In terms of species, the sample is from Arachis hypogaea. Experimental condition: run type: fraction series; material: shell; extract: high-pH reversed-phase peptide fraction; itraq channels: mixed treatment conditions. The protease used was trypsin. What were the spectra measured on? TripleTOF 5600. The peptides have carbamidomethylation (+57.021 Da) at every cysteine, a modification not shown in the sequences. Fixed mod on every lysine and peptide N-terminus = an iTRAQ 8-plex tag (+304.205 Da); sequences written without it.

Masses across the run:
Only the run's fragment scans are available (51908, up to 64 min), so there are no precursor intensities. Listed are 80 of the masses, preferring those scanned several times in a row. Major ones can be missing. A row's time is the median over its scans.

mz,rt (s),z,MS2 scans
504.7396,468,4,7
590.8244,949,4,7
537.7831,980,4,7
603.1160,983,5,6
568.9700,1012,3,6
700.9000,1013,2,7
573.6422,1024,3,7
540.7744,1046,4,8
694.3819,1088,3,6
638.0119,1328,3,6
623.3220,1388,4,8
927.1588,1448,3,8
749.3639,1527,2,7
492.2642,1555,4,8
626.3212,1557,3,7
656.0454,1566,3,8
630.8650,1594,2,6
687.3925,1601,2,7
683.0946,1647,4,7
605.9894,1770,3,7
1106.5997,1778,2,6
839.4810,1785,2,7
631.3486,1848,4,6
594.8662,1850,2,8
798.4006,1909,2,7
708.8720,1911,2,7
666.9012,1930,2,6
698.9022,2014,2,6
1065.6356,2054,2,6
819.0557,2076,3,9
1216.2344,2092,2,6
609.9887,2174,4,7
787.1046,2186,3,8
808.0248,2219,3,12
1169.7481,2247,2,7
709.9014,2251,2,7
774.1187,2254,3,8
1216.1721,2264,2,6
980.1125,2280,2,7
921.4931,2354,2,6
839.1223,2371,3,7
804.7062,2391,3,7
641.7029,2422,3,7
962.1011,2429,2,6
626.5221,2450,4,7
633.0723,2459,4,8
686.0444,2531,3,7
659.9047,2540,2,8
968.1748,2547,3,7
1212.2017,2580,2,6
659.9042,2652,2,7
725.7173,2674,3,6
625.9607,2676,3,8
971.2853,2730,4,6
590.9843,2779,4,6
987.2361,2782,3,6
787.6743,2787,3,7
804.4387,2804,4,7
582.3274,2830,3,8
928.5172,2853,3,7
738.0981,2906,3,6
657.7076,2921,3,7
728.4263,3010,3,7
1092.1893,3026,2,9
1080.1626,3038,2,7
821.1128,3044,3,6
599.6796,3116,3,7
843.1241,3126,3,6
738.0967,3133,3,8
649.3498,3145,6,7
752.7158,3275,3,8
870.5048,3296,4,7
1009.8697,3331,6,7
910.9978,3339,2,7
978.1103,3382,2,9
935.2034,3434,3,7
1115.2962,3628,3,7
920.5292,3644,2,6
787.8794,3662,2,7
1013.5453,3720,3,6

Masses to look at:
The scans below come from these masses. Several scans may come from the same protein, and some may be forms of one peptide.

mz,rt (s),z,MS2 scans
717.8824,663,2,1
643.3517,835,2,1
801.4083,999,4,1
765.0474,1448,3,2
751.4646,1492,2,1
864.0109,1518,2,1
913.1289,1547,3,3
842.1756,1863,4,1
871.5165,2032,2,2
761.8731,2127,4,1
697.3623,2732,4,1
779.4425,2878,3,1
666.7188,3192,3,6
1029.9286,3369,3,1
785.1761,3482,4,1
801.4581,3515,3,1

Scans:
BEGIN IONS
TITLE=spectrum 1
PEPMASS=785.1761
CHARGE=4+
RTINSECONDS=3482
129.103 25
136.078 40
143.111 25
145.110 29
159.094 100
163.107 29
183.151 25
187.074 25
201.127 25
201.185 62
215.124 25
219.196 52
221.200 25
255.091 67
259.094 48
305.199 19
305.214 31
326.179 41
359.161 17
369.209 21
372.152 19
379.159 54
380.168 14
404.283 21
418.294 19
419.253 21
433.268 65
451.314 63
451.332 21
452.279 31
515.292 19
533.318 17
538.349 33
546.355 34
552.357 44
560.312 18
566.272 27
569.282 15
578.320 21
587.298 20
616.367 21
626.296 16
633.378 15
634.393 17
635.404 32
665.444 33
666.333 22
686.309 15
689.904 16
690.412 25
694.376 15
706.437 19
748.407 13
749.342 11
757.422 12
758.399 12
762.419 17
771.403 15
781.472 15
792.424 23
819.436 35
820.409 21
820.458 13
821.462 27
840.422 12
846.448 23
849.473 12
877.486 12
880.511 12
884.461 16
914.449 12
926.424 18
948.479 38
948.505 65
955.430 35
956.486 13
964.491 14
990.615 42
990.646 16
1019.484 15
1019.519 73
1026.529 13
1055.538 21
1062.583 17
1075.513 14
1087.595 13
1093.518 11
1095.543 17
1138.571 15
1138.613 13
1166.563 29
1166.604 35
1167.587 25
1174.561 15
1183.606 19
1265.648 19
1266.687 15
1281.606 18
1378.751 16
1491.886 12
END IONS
Putative peptide: QLSGEEAFVLWDTYGFPIDLTK 99%
Explained peaks: imm. W (159.094), b7 (1019.519), b6 (948.505), b1 (433.268), y1 (451.314), y2 (552.357), y6 (990.615), imm. Y (136.078), b8 (1166.604), b5 (819.436), b2 (546.355), y3 (665.444), b4 (690.412), b3-NH3 (616.367), b9 (1265.648), b10 (1378.751), b3 (633.378)

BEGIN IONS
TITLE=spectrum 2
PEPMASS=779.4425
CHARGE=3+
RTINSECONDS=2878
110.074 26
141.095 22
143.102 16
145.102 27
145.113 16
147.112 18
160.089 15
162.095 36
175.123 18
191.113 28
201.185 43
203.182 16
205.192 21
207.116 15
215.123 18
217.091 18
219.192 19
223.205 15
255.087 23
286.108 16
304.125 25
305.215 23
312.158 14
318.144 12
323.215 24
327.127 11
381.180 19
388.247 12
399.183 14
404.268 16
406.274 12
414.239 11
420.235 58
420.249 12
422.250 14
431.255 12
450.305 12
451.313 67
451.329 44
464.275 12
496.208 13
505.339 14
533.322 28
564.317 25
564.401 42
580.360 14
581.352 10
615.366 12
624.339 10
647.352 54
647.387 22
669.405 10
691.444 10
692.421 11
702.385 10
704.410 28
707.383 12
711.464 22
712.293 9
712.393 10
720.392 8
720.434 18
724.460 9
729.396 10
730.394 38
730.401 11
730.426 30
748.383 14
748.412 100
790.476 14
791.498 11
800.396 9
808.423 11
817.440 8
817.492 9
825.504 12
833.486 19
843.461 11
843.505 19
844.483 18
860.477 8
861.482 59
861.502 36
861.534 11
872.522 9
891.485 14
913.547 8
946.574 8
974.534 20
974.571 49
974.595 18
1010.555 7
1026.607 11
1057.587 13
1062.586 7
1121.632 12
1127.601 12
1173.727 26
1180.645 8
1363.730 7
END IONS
Putative peptide: DLNTLLFSTDSNFLK 99%
Explained peaks: b4 (748.412), y1 (451.313), b1 (420.235), b3 (647.352), b6 (974.571), y2 (564.401), b5 (861.502), b2 (533.322), y3 (711.464), b5-NH3 (844.483), b7 (1121.632), y4 (825.504), b4-H2O (730.401), y10-H2O^2 (729.396), a6 (946.574), y6-NH3 (1010.555)

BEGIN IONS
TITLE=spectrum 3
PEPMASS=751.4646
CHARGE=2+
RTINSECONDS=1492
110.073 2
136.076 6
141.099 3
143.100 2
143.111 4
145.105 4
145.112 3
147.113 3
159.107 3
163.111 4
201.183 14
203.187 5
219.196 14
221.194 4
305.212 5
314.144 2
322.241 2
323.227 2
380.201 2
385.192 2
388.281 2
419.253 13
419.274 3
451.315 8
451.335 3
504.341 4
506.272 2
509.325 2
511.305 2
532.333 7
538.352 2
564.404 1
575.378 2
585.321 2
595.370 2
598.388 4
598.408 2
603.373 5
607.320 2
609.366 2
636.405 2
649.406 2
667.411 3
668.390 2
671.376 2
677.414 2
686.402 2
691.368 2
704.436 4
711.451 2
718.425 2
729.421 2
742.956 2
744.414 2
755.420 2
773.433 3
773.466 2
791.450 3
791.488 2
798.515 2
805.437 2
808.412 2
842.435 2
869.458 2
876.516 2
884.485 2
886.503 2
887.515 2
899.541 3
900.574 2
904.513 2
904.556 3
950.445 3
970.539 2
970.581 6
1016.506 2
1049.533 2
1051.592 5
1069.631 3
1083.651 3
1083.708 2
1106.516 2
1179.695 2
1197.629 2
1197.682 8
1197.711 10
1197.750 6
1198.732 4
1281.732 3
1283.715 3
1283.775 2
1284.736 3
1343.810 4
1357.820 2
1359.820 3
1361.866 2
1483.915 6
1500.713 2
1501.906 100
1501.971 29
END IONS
Putative peptide: NLATSLFK 99%
Explained peaks: precursor (1501.906), b1 (419.253), y1 (451.315), b2 (532.333), y6 (970.581), cleaved tag (305.212), b3 (603.373), b7 (1051.592), y2 (598.388), b4 (704.436), a2 (504.341), b6 (904.556), y7 (1083.651), b5-H2O (773.433), b5 (791.450), y5 (899.541), b4-H2O (686.402), precursor-NH3^2 (742.956), b6-NH3 (887.515), y4 (798.515), a3 (575.378)

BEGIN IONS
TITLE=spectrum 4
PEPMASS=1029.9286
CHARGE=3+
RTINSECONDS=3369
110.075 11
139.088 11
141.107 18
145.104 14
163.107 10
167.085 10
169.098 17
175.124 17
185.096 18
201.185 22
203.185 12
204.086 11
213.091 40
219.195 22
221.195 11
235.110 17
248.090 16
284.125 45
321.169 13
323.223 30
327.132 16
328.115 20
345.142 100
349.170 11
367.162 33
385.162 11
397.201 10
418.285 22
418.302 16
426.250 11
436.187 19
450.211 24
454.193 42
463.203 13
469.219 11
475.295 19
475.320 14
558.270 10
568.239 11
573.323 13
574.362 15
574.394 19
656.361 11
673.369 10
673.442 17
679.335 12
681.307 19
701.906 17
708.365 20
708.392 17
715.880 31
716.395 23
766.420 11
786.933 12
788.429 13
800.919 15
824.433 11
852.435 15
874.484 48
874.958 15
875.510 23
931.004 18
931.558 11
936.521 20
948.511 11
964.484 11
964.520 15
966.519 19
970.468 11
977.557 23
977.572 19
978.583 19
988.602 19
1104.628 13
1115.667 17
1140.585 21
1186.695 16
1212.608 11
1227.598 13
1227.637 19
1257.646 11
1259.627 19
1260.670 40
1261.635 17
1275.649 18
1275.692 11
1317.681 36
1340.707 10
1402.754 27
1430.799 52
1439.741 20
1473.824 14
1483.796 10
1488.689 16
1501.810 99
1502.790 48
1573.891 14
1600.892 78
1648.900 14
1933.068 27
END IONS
Putative peptide: no peptide assigned

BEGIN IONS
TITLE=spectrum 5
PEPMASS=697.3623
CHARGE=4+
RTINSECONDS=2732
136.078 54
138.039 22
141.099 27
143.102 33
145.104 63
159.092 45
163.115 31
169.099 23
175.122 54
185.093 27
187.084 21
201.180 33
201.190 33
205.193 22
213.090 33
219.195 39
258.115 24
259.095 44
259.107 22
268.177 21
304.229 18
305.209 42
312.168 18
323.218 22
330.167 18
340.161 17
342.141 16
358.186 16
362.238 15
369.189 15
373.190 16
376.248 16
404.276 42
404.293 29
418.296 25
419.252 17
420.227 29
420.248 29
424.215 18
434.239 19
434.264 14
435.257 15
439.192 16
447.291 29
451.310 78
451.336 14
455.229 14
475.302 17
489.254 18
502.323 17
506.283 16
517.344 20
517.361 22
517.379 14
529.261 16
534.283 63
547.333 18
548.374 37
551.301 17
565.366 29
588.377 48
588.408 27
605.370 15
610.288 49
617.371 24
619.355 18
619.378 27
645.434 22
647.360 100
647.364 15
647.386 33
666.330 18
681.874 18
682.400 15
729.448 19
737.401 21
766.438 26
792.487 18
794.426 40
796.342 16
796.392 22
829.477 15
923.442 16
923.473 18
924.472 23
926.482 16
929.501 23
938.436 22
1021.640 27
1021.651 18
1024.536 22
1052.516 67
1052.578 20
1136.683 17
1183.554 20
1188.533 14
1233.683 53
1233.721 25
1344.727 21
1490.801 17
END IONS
Putative peptide: DNLFEEMLQEPDEIATKR 99%
Explained peaks: b6 (1052.516), b2 (534.283), y1 (175.122), cleaved tag (305.209), b4 (794.426), b1 (420.248), y6 (1021.640), a3 (619.378), a4 (766.438), y8 (1233.721), y8^2 (617.371), y10-NH3^2 (737.401), y9-H2O (1344.727), b7 (1183.554), b5 (923.473), y9^2 (681.874), y10 (1490.801), y6-H2O^2 (502.323), a2 (506.283), b3 (647.364)

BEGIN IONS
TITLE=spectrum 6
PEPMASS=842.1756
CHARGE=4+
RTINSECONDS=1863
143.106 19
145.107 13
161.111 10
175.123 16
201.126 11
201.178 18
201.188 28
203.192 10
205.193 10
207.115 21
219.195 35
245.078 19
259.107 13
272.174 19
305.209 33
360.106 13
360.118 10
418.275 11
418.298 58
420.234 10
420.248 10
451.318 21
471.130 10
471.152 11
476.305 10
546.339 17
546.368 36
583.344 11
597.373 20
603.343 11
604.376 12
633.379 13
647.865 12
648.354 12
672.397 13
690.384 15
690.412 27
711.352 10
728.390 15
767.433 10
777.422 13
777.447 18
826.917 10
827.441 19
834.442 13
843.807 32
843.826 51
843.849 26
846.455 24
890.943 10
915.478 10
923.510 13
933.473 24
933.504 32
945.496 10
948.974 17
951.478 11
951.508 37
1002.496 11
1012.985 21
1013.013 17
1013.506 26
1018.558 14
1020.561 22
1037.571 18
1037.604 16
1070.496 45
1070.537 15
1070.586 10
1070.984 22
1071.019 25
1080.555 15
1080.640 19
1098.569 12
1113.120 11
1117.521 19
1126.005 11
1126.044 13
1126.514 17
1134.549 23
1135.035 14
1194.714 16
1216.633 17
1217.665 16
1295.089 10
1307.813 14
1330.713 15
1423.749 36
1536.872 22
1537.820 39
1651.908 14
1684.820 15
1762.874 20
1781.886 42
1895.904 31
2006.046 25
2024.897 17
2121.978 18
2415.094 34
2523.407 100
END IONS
Putative peptide: LQSGSSSFQDEDEDIEEQPLVWNRPR 50% / LQSGSSSFQDEDEDLEEQPLVWNRPR 50%
Explained peaks under the best match: b1 (418.298), y17^2 (1070.496), b7 (951.508), y11 (1423.749), y19 (2415.094), b7-H2O (933.504), y15 (1895.904), b4 (690.412), b6-H2O (846.455), y18^2 (1134.549), y8-NH3 (1020.561), y16^2 (1012.985), y14-H2O (1762.874), y2 (272.174), y17-H2O (2121.978), b5 (777.447), y18-NH3^2 13C (1126.514), y8 (1037.604), y5 (728.390), b8-H2O (1080.555), internal DED (360.106), b3 (633.379), b4-H2O (672.397), y7-NH3 (923.510), b8 (1098.569), y10^2 (647.865), y9^2 (583.344), y18-NH3^2 (1126.005), y14^2 (890.943), a8 (1070.586), y21^2 (1295.089)

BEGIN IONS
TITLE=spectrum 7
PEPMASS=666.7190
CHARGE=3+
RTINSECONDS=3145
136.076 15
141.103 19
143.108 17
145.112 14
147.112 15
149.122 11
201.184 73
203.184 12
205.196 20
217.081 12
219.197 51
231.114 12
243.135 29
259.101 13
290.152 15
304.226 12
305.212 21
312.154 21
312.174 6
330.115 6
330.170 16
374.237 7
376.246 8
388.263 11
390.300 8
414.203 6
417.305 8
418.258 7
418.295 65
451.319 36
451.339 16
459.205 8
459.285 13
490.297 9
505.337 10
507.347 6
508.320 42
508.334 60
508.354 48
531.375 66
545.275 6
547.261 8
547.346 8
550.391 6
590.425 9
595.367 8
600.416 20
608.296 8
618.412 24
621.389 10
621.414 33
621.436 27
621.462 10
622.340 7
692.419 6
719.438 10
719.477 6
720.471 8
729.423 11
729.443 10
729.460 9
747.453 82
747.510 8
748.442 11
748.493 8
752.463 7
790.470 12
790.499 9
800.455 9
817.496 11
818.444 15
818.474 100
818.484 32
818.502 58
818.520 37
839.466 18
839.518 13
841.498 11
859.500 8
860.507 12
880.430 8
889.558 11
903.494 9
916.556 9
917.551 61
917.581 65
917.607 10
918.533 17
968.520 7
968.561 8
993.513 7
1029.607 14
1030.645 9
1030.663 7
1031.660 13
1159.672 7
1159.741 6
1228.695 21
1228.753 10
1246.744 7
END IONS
Putative peptide: LLSEAVLESMIGK 99%
Explained peaks: b4 (747.453), b2 (531.375), b1 (418.295), b6 (917.551), y2 (508.334), y1 (451.319), y3 (621.414), b5 (818.484), b3 (618.412), cleaved tag (305.212), b9-H2O (1228.695), a6 (889.558), b4-H2O (729.443), a3 (590.425), b7 (1030.645), a1 (390.300), b8 (1159.672), y4 (752.463), y6 (968.520), b9 (1246.744)

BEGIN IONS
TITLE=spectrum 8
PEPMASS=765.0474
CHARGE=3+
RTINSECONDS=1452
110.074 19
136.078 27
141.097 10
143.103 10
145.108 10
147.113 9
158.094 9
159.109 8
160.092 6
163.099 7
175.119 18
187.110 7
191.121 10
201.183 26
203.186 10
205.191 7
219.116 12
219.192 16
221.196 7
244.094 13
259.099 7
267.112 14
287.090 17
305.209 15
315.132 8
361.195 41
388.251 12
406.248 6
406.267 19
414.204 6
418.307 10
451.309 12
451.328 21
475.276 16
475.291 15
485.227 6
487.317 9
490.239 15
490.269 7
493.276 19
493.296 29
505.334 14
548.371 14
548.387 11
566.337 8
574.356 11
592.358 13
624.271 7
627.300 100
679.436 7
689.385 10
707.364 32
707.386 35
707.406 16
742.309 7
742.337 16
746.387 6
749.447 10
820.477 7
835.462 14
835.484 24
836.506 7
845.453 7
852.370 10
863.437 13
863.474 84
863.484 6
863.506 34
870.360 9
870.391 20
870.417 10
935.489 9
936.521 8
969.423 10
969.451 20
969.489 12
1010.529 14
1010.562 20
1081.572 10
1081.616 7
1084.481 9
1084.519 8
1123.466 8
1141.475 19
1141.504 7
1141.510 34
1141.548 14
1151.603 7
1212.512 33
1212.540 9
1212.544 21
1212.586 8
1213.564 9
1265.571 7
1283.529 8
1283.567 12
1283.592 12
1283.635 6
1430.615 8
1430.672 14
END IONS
Putative peptide: TSVDGVFAAGDVQDHEWR 99%
Explained peaks: y4 (627.300), b6 (863.474), y2 (361.195), b4 (707.386), b2 (493.296), a6 (835.484), b7 (1010.562), y7 (969.451), y6 (870.391), imm. H (110.074), b1 (406.267), y1 (175.119), y5 (742.337), b2-H2O (475.276), y3 (490.239), y12 (1430.672), b3 (592.358), internal QD (244.094), y11 (1283.567), b3-H2O (574.356), b8 (1081.572), b4-H2O (689.385), y6-H2O (852.370), y8 (1084.481), y1-NH3 (158.094), y10 (1212.540), internal AAGD (315.132), y11-H2O (1265.571), b6-H2O (845.453), internal SV (187.110), y9 (1141.504), b5-H2O (746.387), y7^2 (485.227)

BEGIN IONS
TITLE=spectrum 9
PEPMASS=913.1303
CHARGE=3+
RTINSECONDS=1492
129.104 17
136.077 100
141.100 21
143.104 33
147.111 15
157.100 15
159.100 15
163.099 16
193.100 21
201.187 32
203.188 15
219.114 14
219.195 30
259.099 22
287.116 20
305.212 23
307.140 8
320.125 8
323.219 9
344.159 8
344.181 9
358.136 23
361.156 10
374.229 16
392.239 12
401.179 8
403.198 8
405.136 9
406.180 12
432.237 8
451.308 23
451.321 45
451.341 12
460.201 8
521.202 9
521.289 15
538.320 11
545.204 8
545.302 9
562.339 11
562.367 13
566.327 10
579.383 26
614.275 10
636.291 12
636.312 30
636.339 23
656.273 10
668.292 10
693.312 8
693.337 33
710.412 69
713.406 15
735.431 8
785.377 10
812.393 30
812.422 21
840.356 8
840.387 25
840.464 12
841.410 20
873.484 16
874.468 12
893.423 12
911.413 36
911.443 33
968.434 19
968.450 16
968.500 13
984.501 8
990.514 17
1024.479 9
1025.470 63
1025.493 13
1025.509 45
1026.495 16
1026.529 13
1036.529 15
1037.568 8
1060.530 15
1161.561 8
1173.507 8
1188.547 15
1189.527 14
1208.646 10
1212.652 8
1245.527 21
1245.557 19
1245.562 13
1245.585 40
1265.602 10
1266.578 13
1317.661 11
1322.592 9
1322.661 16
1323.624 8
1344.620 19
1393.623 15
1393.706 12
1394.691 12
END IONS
Putative peptide: SEDGFAGGYGVAGGGDYYMQK 99%
Explained peaks: imm. Y (136.077), y3 (710.412), y1 (451.321), b4 (693.337), b6 (911.443), b3 (636.312), y2 (579.383), cleaved tag (305.212), b11 (1344.620), b7 (968.450), b8 13C (1026.495), y4 (873.484), y9 (1322.661), b2 (521.289), b9 (1188.547), y5 (1036.529), b10 (1245.562), b8 (1025.493), b1 (392.239), b6-H2O (893.423), y8 (1265.602), internal DGF (320.125)

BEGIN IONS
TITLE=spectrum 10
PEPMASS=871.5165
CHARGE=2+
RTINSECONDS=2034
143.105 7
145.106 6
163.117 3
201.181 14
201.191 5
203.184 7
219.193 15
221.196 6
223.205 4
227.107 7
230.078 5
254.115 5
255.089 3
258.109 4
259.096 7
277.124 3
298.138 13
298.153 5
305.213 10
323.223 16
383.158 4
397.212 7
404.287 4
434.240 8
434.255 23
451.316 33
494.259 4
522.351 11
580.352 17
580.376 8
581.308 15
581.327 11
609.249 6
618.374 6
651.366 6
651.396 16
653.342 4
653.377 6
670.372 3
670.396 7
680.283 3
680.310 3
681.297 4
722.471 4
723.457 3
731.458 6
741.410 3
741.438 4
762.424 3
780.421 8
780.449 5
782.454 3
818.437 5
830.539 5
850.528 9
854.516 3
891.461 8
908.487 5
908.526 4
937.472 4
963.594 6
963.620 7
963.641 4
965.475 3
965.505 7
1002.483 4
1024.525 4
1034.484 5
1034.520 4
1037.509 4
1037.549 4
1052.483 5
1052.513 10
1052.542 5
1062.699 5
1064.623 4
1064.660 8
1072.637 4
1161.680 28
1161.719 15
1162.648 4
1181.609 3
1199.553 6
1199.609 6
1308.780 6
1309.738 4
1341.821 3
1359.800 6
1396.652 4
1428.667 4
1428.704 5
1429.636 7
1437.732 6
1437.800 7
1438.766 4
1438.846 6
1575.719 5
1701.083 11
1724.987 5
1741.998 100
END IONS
Putative peptide: EFPPLIAPPTSIR 90%
Explained peaks: y11 (1161.680), b1 (434.255), b2 (581.327), cleaved tag (305.213), y10 (1064.660), y6 (670.396), y12 (1308.780), y6-NH3 (653.377), y7 (741.438), b7 (1072.637), y8 (854.516)

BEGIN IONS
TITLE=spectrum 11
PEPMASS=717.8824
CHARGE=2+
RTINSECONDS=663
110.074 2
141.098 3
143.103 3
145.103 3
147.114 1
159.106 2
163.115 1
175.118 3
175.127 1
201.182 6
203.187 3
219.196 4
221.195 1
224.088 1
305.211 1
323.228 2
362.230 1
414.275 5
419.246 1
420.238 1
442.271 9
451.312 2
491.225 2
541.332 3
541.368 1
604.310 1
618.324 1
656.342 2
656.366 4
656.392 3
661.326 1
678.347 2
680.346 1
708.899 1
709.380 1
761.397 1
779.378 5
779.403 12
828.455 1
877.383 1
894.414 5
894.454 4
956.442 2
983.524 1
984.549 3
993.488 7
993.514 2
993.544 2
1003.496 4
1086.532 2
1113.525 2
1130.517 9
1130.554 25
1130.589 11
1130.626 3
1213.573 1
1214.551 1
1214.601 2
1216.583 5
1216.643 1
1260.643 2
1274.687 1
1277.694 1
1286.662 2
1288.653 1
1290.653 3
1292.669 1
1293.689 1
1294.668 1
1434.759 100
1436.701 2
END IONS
Putative peptide: HVDTGLGFER 99%
Explained peaks: precursor (1434.759), y7 (779.403), b1 (442.271), y9 (993.488), y8 (894.414), a1 (414.275), b3 (656.366), y1 (175.118), b2 (541.332), b7 (984.549), y6 (678.347), y4-NH3 (491.225), b9 (1260.643), cleaved tag (305.211), y5-NH3 (604.310), precursor-NH3^2 (709.380), y8-NH3 (877.383), y7-H2O (761.397), y6-NH3 (661.326)

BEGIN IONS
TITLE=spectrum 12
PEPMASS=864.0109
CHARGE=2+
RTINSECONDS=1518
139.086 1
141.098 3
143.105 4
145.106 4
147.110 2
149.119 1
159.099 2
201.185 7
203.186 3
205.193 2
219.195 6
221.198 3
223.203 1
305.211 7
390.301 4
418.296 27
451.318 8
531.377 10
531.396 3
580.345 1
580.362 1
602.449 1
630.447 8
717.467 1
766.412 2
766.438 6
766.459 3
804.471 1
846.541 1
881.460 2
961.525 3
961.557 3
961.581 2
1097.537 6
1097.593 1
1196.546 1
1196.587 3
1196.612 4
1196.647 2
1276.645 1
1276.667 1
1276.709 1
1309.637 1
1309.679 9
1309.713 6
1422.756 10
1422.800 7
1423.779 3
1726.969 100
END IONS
Putative peptide: IIVSEDWEK 99%
Explained peaks: precursor (1726.969), b1 (418.296), b2 (531.377), y8 (1309.679), y1 (451.318), b3 (630.447), cleaved tag (305.211), y3 (766.438), y6 (1097.537), a1 (390.301), y7 (1196.612), b6 (961.557), y4 (881.460), y2 (580.362), b8 (1276.667), a3 (602.449)

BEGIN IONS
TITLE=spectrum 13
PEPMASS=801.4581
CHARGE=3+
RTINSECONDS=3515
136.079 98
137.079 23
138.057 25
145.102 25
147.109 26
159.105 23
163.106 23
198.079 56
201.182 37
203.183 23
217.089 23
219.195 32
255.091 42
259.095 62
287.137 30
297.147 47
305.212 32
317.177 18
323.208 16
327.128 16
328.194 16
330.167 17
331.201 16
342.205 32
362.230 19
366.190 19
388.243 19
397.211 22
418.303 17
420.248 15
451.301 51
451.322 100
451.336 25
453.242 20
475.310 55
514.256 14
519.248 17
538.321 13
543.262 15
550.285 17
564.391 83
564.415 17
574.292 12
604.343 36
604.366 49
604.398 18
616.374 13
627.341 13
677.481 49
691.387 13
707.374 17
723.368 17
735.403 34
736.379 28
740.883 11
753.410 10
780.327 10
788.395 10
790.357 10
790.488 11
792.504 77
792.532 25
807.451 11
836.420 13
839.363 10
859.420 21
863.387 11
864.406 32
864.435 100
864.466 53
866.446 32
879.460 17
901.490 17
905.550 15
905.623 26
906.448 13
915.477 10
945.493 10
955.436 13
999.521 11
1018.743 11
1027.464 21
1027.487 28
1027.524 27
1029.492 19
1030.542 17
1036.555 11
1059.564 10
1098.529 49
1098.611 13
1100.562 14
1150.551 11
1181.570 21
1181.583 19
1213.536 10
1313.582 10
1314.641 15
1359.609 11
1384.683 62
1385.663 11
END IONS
Putative peptide: GIEMEYATNALIDLIK 99%
Explained peaks: b5 (864.435), y1 (451.322), y2 (564.391), y4 (792.504), b10 (1384.683), b2 (475.310), b3 (604.366), b7 (1098.529), y3 (677.481), b4 (735.403), cleaved tag (305.212), b6 (1027.524), b8-H2O (1181.583), b1 (362.230), y4-NH3^2 (388.243)

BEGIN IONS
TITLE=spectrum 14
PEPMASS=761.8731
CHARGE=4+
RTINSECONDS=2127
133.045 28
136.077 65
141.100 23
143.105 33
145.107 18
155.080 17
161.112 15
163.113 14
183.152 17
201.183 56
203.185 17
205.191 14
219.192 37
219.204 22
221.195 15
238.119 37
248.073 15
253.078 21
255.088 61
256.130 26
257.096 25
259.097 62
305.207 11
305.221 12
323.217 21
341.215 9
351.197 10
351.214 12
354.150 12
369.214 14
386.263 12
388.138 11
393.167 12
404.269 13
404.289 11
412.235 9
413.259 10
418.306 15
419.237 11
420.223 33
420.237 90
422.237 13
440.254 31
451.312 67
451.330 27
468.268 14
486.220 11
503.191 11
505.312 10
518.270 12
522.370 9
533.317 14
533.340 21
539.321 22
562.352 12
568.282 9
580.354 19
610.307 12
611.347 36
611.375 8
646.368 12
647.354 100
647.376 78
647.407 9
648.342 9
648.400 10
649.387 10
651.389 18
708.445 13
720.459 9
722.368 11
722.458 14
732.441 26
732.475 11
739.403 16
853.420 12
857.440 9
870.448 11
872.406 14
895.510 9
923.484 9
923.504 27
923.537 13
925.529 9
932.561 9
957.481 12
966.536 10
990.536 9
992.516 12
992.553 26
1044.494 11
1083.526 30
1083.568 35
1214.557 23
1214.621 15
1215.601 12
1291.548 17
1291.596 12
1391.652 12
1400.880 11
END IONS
Putative peptide: DLNLYCMPASLAVSCSSMQCK as its M+1 isotope 99%
Explained peaks: b1 (420.237), b3 (647.376), y1 (451.312), imm. Y (136.077), internal PAS-H2O (238.119), y2 (611.347), b6 (1083.526), b5 (923.504), internal PAS (256.130), b7 (1214.557), y3 (739.403), b2 (533.317), internal PASL (369.214), y8 (1291.596), y5 (957.481), y4-NH3 (853.420), y4 (870.448), y3-NH3 (722.368), y6 (1044.494), a5 (895.510), internal LNL (341.215)

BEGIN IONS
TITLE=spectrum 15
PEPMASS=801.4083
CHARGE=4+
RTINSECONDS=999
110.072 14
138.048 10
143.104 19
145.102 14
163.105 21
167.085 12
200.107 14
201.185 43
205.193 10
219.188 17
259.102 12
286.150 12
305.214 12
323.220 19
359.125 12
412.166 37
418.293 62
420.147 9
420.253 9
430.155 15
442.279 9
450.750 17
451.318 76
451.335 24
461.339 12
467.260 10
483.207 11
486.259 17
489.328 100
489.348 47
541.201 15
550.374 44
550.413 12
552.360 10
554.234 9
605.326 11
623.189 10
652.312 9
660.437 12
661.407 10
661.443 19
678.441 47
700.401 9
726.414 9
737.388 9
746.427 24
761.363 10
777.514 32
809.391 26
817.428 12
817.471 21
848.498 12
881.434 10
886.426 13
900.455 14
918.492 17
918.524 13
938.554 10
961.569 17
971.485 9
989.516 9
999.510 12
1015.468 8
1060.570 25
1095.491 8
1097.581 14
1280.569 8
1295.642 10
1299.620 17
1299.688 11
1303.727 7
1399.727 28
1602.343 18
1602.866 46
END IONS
Putative peptide: LAPCATAAQDENASVSQSCCVQVK 90%
Explained peaks: b2 (489.328), y1 (451.318), b1 (418.293), y3 (678.441), y2 (550.374), y4 (777.514), b8 (1060.570), b4 (746.427), b6 (918.492), internal DENA (430.155), y6 (1097.581), a2 (461.339), y3-NH3 (661.407), y8-NH3 (1295.642), b7 (989.516)

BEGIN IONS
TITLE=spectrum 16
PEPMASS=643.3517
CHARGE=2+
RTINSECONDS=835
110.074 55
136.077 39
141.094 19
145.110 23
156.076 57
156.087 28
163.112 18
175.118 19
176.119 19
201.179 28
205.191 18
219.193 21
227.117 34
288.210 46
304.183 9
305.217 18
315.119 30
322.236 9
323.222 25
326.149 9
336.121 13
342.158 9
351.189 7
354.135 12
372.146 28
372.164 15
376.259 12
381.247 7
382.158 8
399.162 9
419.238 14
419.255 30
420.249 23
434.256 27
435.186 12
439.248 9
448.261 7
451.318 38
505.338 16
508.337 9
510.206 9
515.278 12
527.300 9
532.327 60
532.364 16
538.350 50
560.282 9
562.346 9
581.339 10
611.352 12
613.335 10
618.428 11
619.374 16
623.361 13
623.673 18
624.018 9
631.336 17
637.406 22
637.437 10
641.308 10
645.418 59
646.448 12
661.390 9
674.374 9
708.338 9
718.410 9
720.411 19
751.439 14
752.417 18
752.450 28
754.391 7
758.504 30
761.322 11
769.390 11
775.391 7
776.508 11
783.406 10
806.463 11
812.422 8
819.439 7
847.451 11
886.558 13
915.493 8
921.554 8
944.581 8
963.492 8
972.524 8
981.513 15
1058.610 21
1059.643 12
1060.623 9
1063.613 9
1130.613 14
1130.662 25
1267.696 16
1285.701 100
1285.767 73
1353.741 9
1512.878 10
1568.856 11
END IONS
Putative peptide: no peptide assigned

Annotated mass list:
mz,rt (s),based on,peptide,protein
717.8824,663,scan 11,HVDTGLGFER,Alanine--tRNA ligase (A0A445E3E5)
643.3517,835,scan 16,no label,-
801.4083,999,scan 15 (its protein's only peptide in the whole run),LAPCATAAQDENASVSQSCCVQVK,Bifunctional inhibitor/plant lipid transfer protein/seed storage helical domain-containing protein (A0A445AJQ3) (rests on one peptide)
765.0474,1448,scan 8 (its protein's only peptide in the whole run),TSVDGVFAAGDVQDHEWR,Thioredoxin reductase (A0A445CLN0) (rests on one peptide)
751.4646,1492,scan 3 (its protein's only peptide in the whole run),NLATSLFK,RING-type domain-containing protein (A0A445E3E9) (rests on one peptide)
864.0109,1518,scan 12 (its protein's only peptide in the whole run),IIVSEDWEK,CBM20 domain-containing protein (A0A445AKG0) (rests on one peptide)
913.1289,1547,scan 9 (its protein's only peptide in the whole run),SEDGFAGGYGVAGGGDYYMQK,PB1 domain-containing protein (A0A444ZX26) (rests on one peptide)
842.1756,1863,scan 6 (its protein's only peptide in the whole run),LQSGSSSFQDEDEDIEEQPLVWNRPR (I or L uncertain),UBX domain-containing protein (A0A444Z952) (rests on one peptide)
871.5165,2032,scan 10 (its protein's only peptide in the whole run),EFPPLIAPPTSIR,LysM domain-containing protein (A0A444WQ44) (rests on one peptide)
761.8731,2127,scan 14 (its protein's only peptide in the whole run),DLNLYCMPASLAVSCSSMQCK as its M+1 isotope,LysM domain-containing protein (A0A444WQ44) (rests on one peptide)
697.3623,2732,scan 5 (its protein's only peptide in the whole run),DNLFEEMLQEPDEIATKR,Dynamin-related protein 3A (A0A444WZ08) (rests on one peptide)
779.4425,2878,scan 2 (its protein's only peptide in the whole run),DLNTLLFSTDSNFLK,C2 and GRAM domain-containing protein (A0A445DJ65) (rests on one peptide)
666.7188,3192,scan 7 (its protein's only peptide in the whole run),LLSEAVLESMIGK,Chalcone-flavonone isomerase family protein (A0A444XU33) (rests on one peptide)
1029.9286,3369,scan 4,no label,-
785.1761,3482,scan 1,QLSGEEAFVLWDTYGFPIDLTK,Alanine--tRNA ligase (A0A445E3E5)
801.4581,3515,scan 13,GIEMEYATNALIDLIK,"4-hydroxy-3-methylbut-2-en-1-yl diphosphate synthase (ferredoxin), chloroplastic (A0A444Y7V9)"

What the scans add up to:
- Scans 1 and 11: 2 peptides of Alanine--tRNA ligase (Ahy_A03g016492, A0A445E3E5). These scans cover residues 294-303 and 461-482 of its 1003 residues.
- Scans 10 and 14: 2 peptides of LysM domain-containing protein (Ahy_Scaffold5g107761, A0A444WQ44). These scans cover residues 264-284 and 334-346 of its 425 residues.